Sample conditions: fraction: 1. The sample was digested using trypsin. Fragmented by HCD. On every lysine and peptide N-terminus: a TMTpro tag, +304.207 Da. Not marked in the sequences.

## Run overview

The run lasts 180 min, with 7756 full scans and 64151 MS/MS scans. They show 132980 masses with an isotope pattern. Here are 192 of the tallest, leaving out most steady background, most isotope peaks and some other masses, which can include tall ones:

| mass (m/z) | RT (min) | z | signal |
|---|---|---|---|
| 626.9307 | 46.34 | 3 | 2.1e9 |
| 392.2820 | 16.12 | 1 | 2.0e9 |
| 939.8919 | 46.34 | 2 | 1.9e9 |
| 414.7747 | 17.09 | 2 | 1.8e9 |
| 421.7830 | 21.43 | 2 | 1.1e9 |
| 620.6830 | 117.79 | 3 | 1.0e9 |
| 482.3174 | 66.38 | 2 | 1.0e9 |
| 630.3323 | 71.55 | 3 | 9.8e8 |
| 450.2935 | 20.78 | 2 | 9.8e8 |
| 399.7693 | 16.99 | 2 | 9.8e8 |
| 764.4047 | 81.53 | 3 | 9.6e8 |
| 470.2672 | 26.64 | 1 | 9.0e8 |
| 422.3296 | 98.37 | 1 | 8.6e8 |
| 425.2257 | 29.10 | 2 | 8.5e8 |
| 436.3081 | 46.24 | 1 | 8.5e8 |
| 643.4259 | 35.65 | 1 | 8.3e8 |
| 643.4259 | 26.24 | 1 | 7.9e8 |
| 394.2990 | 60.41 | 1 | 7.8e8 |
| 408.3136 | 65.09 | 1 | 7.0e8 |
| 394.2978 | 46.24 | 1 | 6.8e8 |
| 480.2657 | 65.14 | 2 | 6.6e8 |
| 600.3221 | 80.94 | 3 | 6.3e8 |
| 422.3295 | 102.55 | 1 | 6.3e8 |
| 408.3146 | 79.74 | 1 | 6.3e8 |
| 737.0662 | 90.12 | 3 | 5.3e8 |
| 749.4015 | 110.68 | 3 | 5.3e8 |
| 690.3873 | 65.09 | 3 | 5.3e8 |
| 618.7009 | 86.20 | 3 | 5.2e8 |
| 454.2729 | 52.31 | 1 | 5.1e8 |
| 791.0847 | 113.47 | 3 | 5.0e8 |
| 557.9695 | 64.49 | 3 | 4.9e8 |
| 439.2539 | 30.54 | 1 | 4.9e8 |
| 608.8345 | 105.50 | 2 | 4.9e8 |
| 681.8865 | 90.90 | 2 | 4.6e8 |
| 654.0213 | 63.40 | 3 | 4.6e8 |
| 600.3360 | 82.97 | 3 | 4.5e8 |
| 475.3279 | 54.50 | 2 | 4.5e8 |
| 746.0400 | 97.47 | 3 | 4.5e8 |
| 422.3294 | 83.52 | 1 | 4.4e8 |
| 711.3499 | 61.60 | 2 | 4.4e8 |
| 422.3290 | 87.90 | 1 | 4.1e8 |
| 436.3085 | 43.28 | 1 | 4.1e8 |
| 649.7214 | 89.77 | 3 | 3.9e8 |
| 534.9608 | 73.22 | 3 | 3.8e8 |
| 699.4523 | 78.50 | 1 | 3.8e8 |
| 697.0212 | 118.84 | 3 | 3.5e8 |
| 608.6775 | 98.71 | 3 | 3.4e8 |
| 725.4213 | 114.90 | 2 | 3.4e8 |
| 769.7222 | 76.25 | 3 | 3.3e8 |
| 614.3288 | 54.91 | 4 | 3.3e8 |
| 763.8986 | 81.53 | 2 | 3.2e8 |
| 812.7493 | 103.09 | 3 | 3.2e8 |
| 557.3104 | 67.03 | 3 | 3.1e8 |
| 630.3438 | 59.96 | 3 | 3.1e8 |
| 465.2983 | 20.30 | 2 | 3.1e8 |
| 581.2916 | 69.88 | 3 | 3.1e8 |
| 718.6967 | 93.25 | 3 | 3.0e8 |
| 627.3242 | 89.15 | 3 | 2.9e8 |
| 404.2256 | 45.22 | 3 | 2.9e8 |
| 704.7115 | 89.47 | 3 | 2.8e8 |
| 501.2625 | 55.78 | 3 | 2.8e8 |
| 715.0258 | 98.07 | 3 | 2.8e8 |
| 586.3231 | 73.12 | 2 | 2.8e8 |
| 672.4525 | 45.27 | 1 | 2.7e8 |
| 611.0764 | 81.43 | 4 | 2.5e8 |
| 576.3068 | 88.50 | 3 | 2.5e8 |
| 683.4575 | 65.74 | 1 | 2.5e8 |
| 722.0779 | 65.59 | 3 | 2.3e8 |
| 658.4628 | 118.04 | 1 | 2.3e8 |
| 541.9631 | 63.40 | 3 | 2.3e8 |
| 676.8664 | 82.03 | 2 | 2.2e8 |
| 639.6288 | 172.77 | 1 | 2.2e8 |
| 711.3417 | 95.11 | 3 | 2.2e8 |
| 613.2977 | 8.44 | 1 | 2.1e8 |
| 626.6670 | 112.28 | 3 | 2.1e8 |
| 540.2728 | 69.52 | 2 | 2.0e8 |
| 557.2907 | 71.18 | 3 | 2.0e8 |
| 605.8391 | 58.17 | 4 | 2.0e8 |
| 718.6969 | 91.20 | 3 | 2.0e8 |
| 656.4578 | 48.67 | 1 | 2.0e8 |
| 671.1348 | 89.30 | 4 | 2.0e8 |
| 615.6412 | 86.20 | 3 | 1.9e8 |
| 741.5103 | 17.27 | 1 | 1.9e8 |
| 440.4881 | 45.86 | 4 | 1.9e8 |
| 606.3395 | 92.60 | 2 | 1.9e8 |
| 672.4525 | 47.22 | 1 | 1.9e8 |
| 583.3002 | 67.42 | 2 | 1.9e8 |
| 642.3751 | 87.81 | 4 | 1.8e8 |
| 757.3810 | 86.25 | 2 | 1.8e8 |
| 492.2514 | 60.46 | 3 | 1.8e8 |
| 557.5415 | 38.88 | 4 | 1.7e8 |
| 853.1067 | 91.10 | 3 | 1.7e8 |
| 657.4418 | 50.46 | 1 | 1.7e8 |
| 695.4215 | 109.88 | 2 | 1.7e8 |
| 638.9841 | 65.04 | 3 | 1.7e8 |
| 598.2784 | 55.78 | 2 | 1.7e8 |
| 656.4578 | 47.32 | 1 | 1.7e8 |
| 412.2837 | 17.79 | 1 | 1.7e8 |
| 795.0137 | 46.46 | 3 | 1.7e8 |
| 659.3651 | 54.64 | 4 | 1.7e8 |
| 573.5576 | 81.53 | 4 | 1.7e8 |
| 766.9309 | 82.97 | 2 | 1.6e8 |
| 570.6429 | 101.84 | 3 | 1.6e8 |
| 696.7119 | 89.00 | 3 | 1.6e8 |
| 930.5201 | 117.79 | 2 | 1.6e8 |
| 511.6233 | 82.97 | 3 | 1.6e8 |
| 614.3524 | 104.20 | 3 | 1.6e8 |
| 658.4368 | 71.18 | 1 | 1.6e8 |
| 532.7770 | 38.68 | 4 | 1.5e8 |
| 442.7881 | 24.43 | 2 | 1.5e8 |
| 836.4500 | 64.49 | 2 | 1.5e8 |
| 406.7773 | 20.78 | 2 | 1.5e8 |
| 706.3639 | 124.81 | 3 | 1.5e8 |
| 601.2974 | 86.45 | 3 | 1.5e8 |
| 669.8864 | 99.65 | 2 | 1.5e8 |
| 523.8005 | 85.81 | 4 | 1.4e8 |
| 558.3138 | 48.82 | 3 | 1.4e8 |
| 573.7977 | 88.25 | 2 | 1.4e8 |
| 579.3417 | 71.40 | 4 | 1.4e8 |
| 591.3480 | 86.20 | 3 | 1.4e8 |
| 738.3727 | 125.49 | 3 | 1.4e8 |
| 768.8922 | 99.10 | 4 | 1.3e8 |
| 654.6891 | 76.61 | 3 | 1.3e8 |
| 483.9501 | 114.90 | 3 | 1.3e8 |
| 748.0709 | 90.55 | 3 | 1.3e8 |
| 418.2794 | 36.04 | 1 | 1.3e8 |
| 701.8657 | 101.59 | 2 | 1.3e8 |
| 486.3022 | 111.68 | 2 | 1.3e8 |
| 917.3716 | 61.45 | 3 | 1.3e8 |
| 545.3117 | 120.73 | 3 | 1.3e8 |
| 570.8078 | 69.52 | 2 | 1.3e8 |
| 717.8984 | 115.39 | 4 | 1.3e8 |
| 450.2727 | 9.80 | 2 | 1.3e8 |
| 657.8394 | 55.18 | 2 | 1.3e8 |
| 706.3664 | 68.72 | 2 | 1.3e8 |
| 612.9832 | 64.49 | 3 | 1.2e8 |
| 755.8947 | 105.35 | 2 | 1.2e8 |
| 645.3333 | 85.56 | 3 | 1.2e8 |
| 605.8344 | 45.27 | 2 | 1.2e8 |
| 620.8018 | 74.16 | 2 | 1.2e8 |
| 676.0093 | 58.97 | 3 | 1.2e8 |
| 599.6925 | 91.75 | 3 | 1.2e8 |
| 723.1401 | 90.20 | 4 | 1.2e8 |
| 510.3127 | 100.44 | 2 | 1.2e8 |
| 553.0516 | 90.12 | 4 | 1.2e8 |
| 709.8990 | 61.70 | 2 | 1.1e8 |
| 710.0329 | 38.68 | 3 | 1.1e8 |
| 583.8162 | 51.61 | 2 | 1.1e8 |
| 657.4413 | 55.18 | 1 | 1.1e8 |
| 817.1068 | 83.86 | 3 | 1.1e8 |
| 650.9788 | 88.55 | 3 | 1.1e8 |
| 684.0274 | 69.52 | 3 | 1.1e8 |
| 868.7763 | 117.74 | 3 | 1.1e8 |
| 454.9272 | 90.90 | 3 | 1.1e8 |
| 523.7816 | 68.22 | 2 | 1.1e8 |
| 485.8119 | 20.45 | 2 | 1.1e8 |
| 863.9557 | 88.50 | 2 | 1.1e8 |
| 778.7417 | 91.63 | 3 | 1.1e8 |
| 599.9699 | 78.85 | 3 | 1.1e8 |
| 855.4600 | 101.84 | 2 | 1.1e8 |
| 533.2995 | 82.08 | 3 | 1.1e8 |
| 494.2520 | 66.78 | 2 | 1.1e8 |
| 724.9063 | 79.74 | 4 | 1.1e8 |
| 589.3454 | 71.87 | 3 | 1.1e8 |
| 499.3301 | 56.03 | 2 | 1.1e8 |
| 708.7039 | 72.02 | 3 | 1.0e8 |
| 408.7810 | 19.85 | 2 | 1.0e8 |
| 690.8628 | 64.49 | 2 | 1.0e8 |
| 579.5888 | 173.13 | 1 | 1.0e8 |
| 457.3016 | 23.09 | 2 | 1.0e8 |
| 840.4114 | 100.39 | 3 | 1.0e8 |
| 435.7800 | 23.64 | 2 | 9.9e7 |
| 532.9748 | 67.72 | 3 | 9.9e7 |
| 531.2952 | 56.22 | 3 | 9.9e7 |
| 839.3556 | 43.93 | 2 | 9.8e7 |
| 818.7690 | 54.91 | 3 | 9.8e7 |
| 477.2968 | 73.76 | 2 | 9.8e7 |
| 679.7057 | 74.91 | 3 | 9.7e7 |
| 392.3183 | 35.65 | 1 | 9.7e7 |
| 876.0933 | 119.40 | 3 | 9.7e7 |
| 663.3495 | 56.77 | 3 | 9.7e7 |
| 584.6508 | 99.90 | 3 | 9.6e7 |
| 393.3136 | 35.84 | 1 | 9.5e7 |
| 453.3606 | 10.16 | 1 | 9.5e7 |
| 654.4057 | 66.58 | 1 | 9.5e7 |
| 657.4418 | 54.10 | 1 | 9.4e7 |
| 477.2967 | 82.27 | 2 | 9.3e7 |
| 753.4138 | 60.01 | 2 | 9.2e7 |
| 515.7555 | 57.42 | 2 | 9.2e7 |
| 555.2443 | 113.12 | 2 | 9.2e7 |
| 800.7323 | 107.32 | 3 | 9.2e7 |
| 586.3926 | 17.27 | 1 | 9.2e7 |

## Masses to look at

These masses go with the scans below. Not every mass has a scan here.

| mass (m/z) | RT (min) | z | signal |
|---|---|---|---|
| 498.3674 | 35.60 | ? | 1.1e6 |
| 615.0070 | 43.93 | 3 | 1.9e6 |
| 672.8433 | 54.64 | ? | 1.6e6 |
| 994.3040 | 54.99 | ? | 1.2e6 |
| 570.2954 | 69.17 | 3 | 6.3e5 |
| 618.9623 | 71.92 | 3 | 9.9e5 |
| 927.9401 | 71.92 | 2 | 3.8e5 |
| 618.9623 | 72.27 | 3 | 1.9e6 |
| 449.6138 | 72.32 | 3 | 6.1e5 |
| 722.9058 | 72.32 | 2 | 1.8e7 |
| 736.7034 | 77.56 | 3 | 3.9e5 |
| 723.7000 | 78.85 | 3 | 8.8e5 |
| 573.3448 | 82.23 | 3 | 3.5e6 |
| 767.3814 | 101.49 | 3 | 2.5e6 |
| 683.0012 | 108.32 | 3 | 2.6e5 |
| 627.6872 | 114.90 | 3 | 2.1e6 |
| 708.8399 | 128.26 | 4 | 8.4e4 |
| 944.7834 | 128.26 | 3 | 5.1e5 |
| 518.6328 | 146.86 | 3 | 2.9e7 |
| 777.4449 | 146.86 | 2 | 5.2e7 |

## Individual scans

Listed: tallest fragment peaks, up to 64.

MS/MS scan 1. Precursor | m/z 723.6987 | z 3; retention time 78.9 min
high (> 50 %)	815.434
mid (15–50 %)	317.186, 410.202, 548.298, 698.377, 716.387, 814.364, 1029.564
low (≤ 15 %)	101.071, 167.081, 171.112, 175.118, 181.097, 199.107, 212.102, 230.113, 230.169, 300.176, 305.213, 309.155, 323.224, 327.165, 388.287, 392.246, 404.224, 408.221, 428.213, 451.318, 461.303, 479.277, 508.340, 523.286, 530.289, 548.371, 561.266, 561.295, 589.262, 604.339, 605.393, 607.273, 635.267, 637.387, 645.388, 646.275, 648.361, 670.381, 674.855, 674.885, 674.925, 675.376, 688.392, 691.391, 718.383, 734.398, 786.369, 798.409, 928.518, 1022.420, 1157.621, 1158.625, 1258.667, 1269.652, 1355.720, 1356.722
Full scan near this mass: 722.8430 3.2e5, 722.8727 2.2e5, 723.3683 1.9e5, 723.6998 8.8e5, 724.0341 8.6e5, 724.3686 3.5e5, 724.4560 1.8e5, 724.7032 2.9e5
Possible identities:
- SSS(ph)PAPTQTLPNSITQR [98%]
Peaks accounted for: 175.118 -> y1, 404.224 -> y3, 604.339 -> y5, 718.383 -> y6, 815.434 -> y7, 408.221 -> y7++, 928.518 -> y8, 1029.564 -> y9, 1157.621 -> y10, 1258.667 -> y11, 1355.720 -> y12, 392.246 -> b1, 479.277 -> b2, 646.275 -> b3, 814.364 -> b5, 798.409 -> y7-NH3, 548.298 -> b3-H3PO4, 716.387 -> b5-H3PO4, 786.369 -> a5, 171.112 -> int PT-CO, 181.097 -> int PT-H2O, 199.107 -> int PT, 212.102 -> int PN, 230.113 -> int TQ, 309.155 -> int PTQ-H2O, 327.165 -> int PTQ, 428.213 -> int PTQT, 101.071 -> imm. Q, 305.213 -> intact tag, 1158.625 -> y10 13C

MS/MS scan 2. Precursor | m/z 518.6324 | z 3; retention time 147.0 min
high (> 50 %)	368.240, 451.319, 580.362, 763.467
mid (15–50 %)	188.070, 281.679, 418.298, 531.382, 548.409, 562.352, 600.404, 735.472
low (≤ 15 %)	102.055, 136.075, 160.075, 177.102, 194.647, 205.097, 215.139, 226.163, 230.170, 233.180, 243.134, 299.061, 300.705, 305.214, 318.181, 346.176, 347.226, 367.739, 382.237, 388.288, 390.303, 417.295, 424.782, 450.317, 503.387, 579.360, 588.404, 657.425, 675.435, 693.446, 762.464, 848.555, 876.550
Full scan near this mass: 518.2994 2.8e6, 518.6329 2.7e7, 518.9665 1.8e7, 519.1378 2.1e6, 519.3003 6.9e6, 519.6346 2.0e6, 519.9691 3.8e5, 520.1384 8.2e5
Possible identities:
- LLS(ph)YLEK [45%]
- ILS(ph)YLEK [45%]
- LIS(ph)YLEK [5%]
- IIS(ph)YLEK [5%]
The I/L forms fit the peaks equally well.
Peaks accounted for, assuming the first: 451.319 -> y1, 226.163 -> y1++, 580.362 -> y2, 693.446 -> y3, 347.226 -> y3++, 418.298 -> b1, 531.382 -> b2, 562.352 -> y2-H2O, 281.679 -> y2-H2O++, 675.435 -> y3-H2O, 600.404 -> b3-H3PO4, 763.467 -> b4-H3PO4, 876.550 -> b5-H3PO4, 390.303 -> a1, 503.387 -> a2, 215.139 -> int LE-CO, 243.134 -> int LE, 102.055 -> imm. E, 136.075 -> imm. Y, 305.214 -> intact tag

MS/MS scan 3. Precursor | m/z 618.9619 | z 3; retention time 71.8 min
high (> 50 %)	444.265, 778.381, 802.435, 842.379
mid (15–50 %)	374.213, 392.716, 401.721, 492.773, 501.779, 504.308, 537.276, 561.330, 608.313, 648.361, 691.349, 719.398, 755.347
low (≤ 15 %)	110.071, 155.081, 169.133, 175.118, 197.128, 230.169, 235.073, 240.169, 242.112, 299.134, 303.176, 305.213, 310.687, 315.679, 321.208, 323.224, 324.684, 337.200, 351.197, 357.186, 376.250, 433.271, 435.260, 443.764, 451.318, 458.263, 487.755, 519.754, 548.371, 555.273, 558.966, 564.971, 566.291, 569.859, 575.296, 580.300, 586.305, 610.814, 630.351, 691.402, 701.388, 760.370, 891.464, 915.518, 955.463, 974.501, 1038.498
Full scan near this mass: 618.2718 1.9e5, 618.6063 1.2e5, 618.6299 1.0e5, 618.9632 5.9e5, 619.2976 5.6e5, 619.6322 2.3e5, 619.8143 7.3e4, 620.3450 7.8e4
Possible identities:
- AGAGSAT(ph)LSM(ox)AYAGAR [99%]
Peaks accounted for: 175.118 -> y1, 303.176 -> y3, 374.213 -> y4, 537.276 -> y5, 608.313 -> y6, 755.347 -> y7, 842.379 -> y8, 955.463 -> y9, 376.250 -> b1, 433.271 -> b2, 504.308 -> b3, 561.330 -> b4, 648.361 -> b5, 719.398 -> b6, 357.186 -> y4-NH3, 691.349 -> y7-CH4SO, 778.381 -> y8-CH4SO, 891.464 -> y9-CH4SO, 1038.498 -> y10-H3PO4, 519.754 -> y10-H3PO4++, 555.273 -> y11-H3PO4++, 630.351 -> b5-H2O, 701.388 -> b6-H2O, 802.435 -> b7-H3PO4, 915.518 -> b8-H3PO4, 691.402 -> a6, 586.305 -> prec-H3PO4+++, 235.073 -> int SM(ox), 305.213 -> intact tag

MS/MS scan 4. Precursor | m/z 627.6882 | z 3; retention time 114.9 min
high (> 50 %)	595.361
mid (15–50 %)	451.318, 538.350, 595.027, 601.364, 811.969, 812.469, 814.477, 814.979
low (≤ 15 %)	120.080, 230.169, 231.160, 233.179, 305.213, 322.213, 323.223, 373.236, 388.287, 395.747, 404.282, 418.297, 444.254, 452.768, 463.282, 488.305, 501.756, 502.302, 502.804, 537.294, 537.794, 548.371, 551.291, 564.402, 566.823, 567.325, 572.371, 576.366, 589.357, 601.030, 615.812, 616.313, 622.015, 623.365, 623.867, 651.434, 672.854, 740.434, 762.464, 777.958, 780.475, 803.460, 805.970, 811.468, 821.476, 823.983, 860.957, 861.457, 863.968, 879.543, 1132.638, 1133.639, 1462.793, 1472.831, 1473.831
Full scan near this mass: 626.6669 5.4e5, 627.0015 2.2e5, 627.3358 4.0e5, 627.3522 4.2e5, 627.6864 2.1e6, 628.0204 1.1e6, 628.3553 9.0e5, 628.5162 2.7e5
Possible identities:
- RLS(ph)FNVELSK [95%]
Peaks accounted for: 451.318 -> y1, 538.350 -> y2, 651.434 -> y3, 780.475 -> y4, 879.543 -> y5, 231.160 -> b1++, 501.756 -> b5++, 551.291 -> b6++, 615.812 -> b7++, 762.464 -> y4-H2O, 322.213 -> b3-H3PO4++, 395.747 -> b4-H3PO4++, 452.768 -> b5-H3PO4++, 502.302 -> b6-H3PO4++, 1132.638 -> b7-H3PO4, 566.823 -> b7-H3PO4++, 623.365 -> b8-H3PO4++, 595.027 -> prec-H3PO4+++, 622.015 -> prec-NH3+++, 120.080 -> imm. F, 305.213 -> intact tag, 502.804 -> b6-H3PO4++ 13C, 567.325 -> b7-H3PO4++ 13C, 616.313 -> b7++ 13C, 1133.639 -> b7-H3PO4 13C

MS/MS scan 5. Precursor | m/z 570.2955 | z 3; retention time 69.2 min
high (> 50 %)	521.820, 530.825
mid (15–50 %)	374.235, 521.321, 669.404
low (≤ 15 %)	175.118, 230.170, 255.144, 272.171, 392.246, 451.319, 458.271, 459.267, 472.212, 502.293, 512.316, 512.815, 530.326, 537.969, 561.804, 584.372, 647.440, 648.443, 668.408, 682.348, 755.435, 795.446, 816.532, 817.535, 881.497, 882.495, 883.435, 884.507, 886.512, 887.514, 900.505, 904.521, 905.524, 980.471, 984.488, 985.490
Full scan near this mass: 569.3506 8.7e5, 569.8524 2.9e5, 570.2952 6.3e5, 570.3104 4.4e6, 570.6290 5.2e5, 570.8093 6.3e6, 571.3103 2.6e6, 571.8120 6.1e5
Possible identities:
- S(ph)QLLGSAHEVQR [30%]
- SQLLGS(ph)AHEVQR [10%]
The peaks do not settle the modification site.
Peaks accounted for, assuming the first: 175.118 -> y1, 883.435 -> y8, 472.212 -> b1, 502.293 -> b2-H3PO4

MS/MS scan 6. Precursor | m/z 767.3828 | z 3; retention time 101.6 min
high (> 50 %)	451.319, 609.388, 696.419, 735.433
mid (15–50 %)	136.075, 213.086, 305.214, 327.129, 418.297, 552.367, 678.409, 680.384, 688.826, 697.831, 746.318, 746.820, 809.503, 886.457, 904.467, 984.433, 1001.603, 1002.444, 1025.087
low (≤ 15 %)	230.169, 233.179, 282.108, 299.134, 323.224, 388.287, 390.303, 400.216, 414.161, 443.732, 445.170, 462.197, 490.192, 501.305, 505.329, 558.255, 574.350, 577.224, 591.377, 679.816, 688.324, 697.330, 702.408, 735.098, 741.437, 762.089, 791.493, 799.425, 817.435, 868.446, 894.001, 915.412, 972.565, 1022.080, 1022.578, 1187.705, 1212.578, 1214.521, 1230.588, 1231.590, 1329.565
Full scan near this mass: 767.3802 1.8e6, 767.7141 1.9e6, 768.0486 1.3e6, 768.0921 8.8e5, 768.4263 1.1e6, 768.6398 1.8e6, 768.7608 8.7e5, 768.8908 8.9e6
Possible identities:
- ISS(ph)QDSPDNYLSGTK [95%]
Peaks accounted for: 451.319 -> y1, 552.367 -> y2, 609.388 -> y3, 696.419 -> y4, 809.503 -> y5, 972.565 -> y6, 418.297 -> b1, 505.329 -> b2, 915.412 -> b5, 1002.444 -> b6, 1214.521 -> b8, 591.377 -> y3-H2O, 678.409 -> y4-H2O, 791.493 -> y5-H2O, 574.350 -> b3-H3PO4, 702.408 -> b4-H3PO4, 817.435 -> b5-H3PO4, 904.467 -> b6-H3PO4, 984.433 -> b6-H2O, 1230.588 -> b9-H3PO4, 390.303 -> a1, 213.086 -> int PD, 327.129 -> int PDN, 414.161 -> int SPDN, 490.192 -> int PDNY, 136.075 -> imm. Y, 305.214 -> intact tag, 1231.590 -> b9-H3PO4 13C

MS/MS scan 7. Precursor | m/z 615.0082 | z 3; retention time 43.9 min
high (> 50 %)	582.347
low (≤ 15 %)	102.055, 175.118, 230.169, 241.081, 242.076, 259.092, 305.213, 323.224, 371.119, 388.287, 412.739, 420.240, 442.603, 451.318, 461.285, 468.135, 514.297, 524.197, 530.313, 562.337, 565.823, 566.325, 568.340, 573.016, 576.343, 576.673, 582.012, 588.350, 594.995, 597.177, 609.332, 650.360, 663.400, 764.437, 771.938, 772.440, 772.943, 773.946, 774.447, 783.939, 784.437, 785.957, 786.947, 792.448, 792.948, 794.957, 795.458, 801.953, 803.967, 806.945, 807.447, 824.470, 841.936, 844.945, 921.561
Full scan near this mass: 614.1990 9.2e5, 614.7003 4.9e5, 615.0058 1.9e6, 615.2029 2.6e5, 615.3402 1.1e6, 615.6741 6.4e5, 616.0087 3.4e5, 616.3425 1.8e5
Possible identities:
- DKS(ph)PGRPLER [55%]
Peaks accounted for: 175.118 -> y1, 514.297 -> y4, 824.470 -> y7, 412.739 -> y7++, 420.240 -> b1, 807.447 -> y7-NH3, 663.400 -> y9-H3PO4++, 921.561 -> b3-H3PO4, 461.285 -> b3-H3PO4++, 785.957 -> b9-H3PO4++, 582.347 -> prec-H3PO4+++, 609.332 -> prec-NH3+++, 650.360 -> int PGRPLE, 102.055 -> imm. E, 305.213 -> intact tag

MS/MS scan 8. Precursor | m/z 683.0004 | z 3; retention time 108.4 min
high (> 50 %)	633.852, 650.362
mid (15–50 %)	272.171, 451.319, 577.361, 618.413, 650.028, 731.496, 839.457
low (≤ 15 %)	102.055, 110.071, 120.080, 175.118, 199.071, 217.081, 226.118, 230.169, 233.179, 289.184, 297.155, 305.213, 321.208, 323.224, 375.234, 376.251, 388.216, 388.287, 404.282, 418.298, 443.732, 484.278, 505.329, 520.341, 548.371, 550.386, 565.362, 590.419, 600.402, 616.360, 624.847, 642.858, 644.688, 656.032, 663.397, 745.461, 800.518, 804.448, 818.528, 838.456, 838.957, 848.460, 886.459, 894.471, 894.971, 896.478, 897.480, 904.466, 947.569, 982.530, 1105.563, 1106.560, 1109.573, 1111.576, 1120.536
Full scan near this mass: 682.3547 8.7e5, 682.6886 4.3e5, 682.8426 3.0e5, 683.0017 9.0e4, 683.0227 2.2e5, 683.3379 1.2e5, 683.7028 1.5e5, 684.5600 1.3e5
Possible identities:
- LSIISEES(ph)EGS(ph)K [95%]
Peaks accounted for: 451.319 -> y1, 418.298 -> b1, 505.329 -> b2, 618.413 -> b3, 731.496 -> b4, 818.528 -> b5, 947.569 -> b6, 520.341 -> y2-H3PO4, 577.361 -> y3-H3PO4, 289.184 -> y3-H3PO4++, 600.402 -> b3-H2O, 800.518 -> b5-H2O, 590.419 -> a3, 102.055 -> imm. E, 305.213 -> intact tag

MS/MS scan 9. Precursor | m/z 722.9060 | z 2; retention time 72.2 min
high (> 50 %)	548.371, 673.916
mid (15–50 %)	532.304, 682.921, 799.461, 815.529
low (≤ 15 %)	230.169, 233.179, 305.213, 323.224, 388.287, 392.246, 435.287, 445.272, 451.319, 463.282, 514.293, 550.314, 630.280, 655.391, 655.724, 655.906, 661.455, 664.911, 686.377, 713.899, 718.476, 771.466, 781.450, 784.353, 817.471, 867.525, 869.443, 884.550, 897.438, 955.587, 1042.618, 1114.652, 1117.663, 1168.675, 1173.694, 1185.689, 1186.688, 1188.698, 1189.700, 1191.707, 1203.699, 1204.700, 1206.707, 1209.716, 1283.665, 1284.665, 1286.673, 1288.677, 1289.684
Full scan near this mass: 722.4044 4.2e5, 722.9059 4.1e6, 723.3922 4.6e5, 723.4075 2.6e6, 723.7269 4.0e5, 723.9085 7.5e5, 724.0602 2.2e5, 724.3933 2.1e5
Possible identities: unknown

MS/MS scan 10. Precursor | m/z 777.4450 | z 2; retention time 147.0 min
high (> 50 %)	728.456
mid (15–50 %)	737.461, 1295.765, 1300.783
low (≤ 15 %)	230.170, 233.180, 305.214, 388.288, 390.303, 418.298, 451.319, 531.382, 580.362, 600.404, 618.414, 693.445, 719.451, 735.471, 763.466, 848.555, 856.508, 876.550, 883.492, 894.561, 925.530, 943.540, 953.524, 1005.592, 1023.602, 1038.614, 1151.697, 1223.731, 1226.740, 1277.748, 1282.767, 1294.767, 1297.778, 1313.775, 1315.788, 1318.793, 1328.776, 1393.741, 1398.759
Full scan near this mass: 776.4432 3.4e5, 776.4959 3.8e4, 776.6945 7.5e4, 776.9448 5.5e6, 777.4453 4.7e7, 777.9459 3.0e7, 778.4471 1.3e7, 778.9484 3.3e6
Possible identities:
- LLS(ph)YLEK [45%]
- ILS(ph)YLEK [45%]
- LIS(ph)YLEK [5%]
- IIS(ph)YLEK [5%]
The I/L forms fit the peaks equally well.
Peaks accounted for, assuming the first: 451.319 -> y1, 580.362 -> y2, 693.445 -> y3, 856.508 -> y4, 418.298 -> b1, 531.382 -> b2, 925.530 -> y5-H3PO4, 1038.614 -> y6-H3PO4, 600.404 -> b3-H3PO4, 763.466 -> b4-H3PO4, 876.550 -> b5-H3PO4, 1005.592 -> b6-H3PO4, 390.303 -> a1, 728.456 -> prec-H3PO4++, 305.214 -> intact tag

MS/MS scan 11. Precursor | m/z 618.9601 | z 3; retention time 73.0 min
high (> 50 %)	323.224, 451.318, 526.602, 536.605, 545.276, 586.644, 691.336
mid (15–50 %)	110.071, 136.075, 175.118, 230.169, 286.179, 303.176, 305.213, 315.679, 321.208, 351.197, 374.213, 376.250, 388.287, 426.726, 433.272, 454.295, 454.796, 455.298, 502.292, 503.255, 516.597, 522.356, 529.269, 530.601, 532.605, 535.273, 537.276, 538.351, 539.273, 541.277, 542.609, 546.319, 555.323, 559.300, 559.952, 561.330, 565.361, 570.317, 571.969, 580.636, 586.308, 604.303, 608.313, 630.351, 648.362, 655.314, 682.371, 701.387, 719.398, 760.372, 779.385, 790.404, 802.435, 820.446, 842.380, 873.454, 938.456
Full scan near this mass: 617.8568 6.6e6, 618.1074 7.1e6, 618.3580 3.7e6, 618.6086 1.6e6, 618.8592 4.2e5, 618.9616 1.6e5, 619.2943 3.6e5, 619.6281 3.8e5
The same precursor as scan 3. A modification may sit on another residue here, which would move the fragments between the two sites. The peaks in common include scan 3's b4, b5, b6, y1, y3, y4, y5 and y6.
Possible identities:
- AGAGSATLS(ph)M(ox)AYAGAR [70%]
- AGAGSAT(ph)LSM(ox)AYAGAR [30%]
The peaks do not settle the modification site.
Peaks accounted for, assuming the first: 175.118 -> y1, 303.176 -> y3, 374.213 -> y4, 537.276 -> y5, 608.313 -> y6, 376.250 -> b1, 433.272 -> b2, 561.330 -> b4, 648.362 -> b5, 719.398 -> b6, 820.446 -> b7, 630.351 -> b5-H2O, 701.387 -> b6-H2O, 802.435 -> b7-H2O, 586.308 -> prec-H3PO4+++, 136.075 -> imm. Y, 305.213 -> intact tag

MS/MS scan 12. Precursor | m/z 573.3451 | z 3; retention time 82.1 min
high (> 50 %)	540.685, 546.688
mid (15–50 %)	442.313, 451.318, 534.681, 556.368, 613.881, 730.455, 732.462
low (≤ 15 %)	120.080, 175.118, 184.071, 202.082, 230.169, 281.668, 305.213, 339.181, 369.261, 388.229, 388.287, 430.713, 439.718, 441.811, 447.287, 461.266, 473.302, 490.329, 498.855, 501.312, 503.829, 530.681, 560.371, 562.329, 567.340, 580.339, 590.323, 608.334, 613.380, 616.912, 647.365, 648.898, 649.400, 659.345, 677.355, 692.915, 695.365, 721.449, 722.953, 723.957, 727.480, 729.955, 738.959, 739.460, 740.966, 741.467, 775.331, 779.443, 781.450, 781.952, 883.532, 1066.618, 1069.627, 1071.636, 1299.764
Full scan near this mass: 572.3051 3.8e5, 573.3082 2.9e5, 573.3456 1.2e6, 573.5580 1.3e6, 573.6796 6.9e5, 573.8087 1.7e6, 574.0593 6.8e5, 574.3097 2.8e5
Possible identities:
- KSS(ph)IIIVNR [70%]
- KS(ph)SIIIVNR [25%]
The peaks do not settle the modification site.
Peaks accounted for, assuming the first: 175.118 -> y1, 388.229 -> y3, 501.312 -> y4, 727.480 -> y6, 369.261 -> b1++, 883.532 -> y8-H3PO4, 447.287 -> b3-H3PO4++, 503.829 -> b4-H3PO4++, 560.371 -> b5-H3PO4++, 616.912 -> b6-H3PO4++, 540.685 -> prec-H3PO4+++, 567.340 -> prec-H2O+++, 305.213 -> intact tag

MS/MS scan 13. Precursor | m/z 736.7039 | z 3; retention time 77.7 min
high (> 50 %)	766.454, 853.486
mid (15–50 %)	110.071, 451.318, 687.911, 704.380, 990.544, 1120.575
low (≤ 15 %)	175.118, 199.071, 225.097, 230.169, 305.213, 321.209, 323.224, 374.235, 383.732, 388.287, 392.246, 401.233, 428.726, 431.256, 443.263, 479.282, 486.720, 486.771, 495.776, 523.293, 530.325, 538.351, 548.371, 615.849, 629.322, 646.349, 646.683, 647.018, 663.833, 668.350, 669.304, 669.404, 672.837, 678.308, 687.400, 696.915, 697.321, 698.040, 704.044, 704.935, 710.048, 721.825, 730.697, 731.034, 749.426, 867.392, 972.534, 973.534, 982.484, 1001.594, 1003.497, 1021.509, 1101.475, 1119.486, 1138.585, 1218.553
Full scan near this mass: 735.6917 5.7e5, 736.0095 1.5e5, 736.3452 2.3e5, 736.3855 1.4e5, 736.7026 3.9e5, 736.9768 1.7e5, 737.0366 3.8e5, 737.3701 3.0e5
Possible identities:
- GS(ph)VSSTSEVHSPPNIGLR [90%]
Peaks accounted for: 175.118 -> y1, 669.404 -> y6, 766.454 -> y7, 383.732 -> y7++, 853.486 -> y8, 990.544 -> y9, 495.776 -> y9++, 1119.486 -> b8, 1218.553 -> b9, 678.308 -> b10++, 721.825 -> b11++, 749.426 -> y7-NH3, 972.534 -> y9-H2O, 486.771 -> y9-H2O++, 431.256 -> b2-H3PO4, 530.325 -> b3-H3PO4, 697.321 -> b4-H2O, 1021.509 -> b8-H3PO4, 1101.475 -> b8-H2O, 1120.575 -> b9-H3PO4, 629.322 -> b10-H3PO4++, 669.304 -> b10-H2O++, 672.837 -> b11-H3PO4++, 867.392 -> b14-NH3++, 704.044 -> prec-H3PO4+++, 730.697 -> prec-H2O+++, 225.097 -> int HS, 110.071 -> imm. H, 305.213 -> intact tag, 704.380 -> prec-H3PO4+++ 13C, 731.034 -> prec-H2O+++ 13C, 973.534 -> y9-H2O 13C

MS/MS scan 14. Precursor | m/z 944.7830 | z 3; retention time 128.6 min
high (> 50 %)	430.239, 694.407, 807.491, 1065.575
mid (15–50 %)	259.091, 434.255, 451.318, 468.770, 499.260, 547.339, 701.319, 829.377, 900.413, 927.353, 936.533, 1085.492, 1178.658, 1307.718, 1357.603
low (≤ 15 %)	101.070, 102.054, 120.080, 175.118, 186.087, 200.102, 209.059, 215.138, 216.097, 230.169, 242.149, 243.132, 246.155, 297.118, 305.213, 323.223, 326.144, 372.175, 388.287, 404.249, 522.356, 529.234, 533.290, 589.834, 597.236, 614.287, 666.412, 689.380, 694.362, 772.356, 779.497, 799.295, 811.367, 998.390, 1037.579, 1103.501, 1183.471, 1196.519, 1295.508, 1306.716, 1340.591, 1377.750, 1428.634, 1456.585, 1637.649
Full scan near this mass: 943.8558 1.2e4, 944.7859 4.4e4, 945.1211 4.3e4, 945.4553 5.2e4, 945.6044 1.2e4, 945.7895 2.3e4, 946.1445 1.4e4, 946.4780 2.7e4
Possible identities:
- ELFIEEIQAGSQGQAGASDS(ph)PSAR [99%]
Peaks accounted for: 175.118 -> y1, 246.155 -> y2, 430.239 -> y4, 597.236 -> y5, 799.295 -> y7, 927.353 -> y9, 998.390 -> y10, 1183.471 -> y12, 434.255 -> b1, 547.339 -> b2, 694.407 -> b3, 807.491 -> b4, 936.533 -> b5, 1065.575 -> b6, 1178.658 -> b7, 1306.716 -> b8, 1377.750 -> b9, 499.260 -> y5-H3PO4, 614.287 -> y6-H3PO4, 701.319 -> y7-H3PO4, 772.356 -> y8-H3PO4, 829.377 -> y9-H3PO4, 900.413 -> y10-H3PO4, 1085.492 -> y12-H3PO4, 1357.603 -> y15-H3PO4, 1428.634 -> y16-H3PO4, 1637.649 -> y17-NH3, 666.412 -> a3, 779.497 -> a4, 1037.579 -> a6, 186.087 -> int QG, 200.102 -> int QA, 215.138 -> int IE-CO, 216.097 -> int SQ, 242.149 -> int IQ, 243.132 -> int IE, 259.091 -> int EE, 372.175 -> int IEE, 101.070 -> imm. Q, 102.054 -> imm. E, 120.080 -> imm. F, 305.213 -> intact tag, 1307.718 -> b8 13C

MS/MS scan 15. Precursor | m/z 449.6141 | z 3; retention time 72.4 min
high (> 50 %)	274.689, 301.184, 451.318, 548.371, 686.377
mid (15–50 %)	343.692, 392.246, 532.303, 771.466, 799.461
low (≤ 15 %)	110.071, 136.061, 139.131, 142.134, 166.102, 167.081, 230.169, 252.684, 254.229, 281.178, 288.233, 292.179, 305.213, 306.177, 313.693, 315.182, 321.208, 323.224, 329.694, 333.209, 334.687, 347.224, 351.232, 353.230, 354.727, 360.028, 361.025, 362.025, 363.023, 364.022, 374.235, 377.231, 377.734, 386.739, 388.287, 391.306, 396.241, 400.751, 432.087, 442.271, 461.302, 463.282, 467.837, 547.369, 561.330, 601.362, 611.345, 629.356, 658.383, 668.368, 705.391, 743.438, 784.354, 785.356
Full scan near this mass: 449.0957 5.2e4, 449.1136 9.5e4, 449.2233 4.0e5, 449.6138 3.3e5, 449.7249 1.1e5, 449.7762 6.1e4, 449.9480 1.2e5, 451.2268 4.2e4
Possible identities:
- SAS(-h2o)PGLPK [90%]
Peaks accounted for: 451.318 -> y1, 548.371 -> y2, 274.689 -> y2++, 392.246 -> b1, 463.282 -> b2, 532.303 -> b3, 629.356 -> b4, 686.377 -> b5, 799.461 -> b6, 351.232 -> y4-NH3++, 611.345 -> b4-H2O, 668.368 -> b5-H2O, 601.362 -> a4, 658.383 -> a5, 771.466 -> a6, 167.081 -> int S(-h2o)P, 305.213 -> intact tag

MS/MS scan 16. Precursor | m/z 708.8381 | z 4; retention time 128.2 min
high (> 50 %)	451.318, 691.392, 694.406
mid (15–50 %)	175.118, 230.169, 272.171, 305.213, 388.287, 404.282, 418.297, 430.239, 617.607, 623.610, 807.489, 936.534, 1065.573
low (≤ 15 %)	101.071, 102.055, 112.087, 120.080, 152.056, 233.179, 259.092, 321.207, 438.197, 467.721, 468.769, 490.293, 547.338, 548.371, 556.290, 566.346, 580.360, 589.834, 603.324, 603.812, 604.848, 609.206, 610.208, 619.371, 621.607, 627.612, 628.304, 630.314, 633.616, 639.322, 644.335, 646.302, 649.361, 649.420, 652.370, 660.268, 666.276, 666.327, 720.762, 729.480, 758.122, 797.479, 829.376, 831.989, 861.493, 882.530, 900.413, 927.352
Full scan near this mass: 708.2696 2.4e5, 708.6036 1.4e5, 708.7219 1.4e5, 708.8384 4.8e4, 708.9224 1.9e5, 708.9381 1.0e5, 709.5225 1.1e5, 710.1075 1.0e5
Same neutral mass as scan 14, in a different charge state and at about the same time. Recurring here: scan 14's b2, b3, b4, b5, b6, y1, y4 and y9.
Possible identities:
- ELFIEEIQAGSQGQAGASDS(ph)PSAR [70%]
- ELFIEEIQAGSQGQAGAS(ph)DSPSAR [20%]
The peaks do not settle the modification site.
Peaks accounted for, assuming the first: 175.118 -> y1, 430.239 -> y4, 927.352 -> y9, 547.338 -> b2, 694.406 -> b3, 807.489 -> b4, 936.534 -> b5, 1065.573 -> b6, 829.376 -> y9-H3PO4, 900.413 -> y10-H3PO4, 101.071 -> imm. Q, 102.055 -> imm. E, 112.087 -> imm. R-NH3, 120.080 -> imm. F, 305.213 -> intact tag

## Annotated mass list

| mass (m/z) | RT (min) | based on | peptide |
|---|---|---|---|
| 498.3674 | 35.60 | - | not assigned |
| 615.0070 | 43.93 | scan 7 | DKS(ph)PGRPLER (uncertain) |
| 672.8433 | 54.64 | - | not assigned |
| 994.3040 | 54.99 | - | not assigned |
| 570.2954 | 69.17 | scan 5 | S(ph)QLLGSAHEVQR (only a guess) |
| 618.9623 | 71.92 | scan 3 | AGAGSAT(ph)LSM(ox)AYAGAR |
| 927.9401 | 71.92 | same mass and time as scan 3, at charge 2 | AGAGSAT(ph)LSM(ox)AYAGAR |
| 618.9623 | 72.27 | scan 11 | AGAGSATLS(ph)M(ox)AYAGAR (site uncertain) |
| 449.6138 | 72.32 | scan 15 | SAS(-h2o)PGLPK |
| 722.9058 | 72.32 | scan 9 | not assigned |
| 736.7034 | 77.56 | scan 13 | GS(ph)VSSTSEVHSPPNIGLR |
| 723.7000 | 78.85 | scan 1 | SSS(ph)PAPTQTLPNSITQR |
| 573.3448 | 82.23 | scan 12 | KSS(ph)IIIVNR (site uncertain) |
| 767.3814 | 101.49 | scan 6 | ISS(ph)QDSPDNYLSGTK |
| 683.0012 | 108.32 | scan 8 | LSIISEES(ph)EGS(ph)K |
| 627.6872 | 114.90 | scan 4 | RLS(ph)FNVELSK |
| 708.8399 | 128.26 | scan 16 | ELFIEEIQAGSQGQAGASDS(ph)PSAR (site uncertain) |
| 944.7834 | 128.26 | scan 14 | ELFIEEIQAGSQGQAGASDS(ph)PSAR |
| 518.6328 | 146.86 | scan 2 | LLS(ph)YLEK (I or L uncertain) |
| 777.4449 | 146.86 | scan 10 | LLS(ph)YLEK (I or L uncertain) |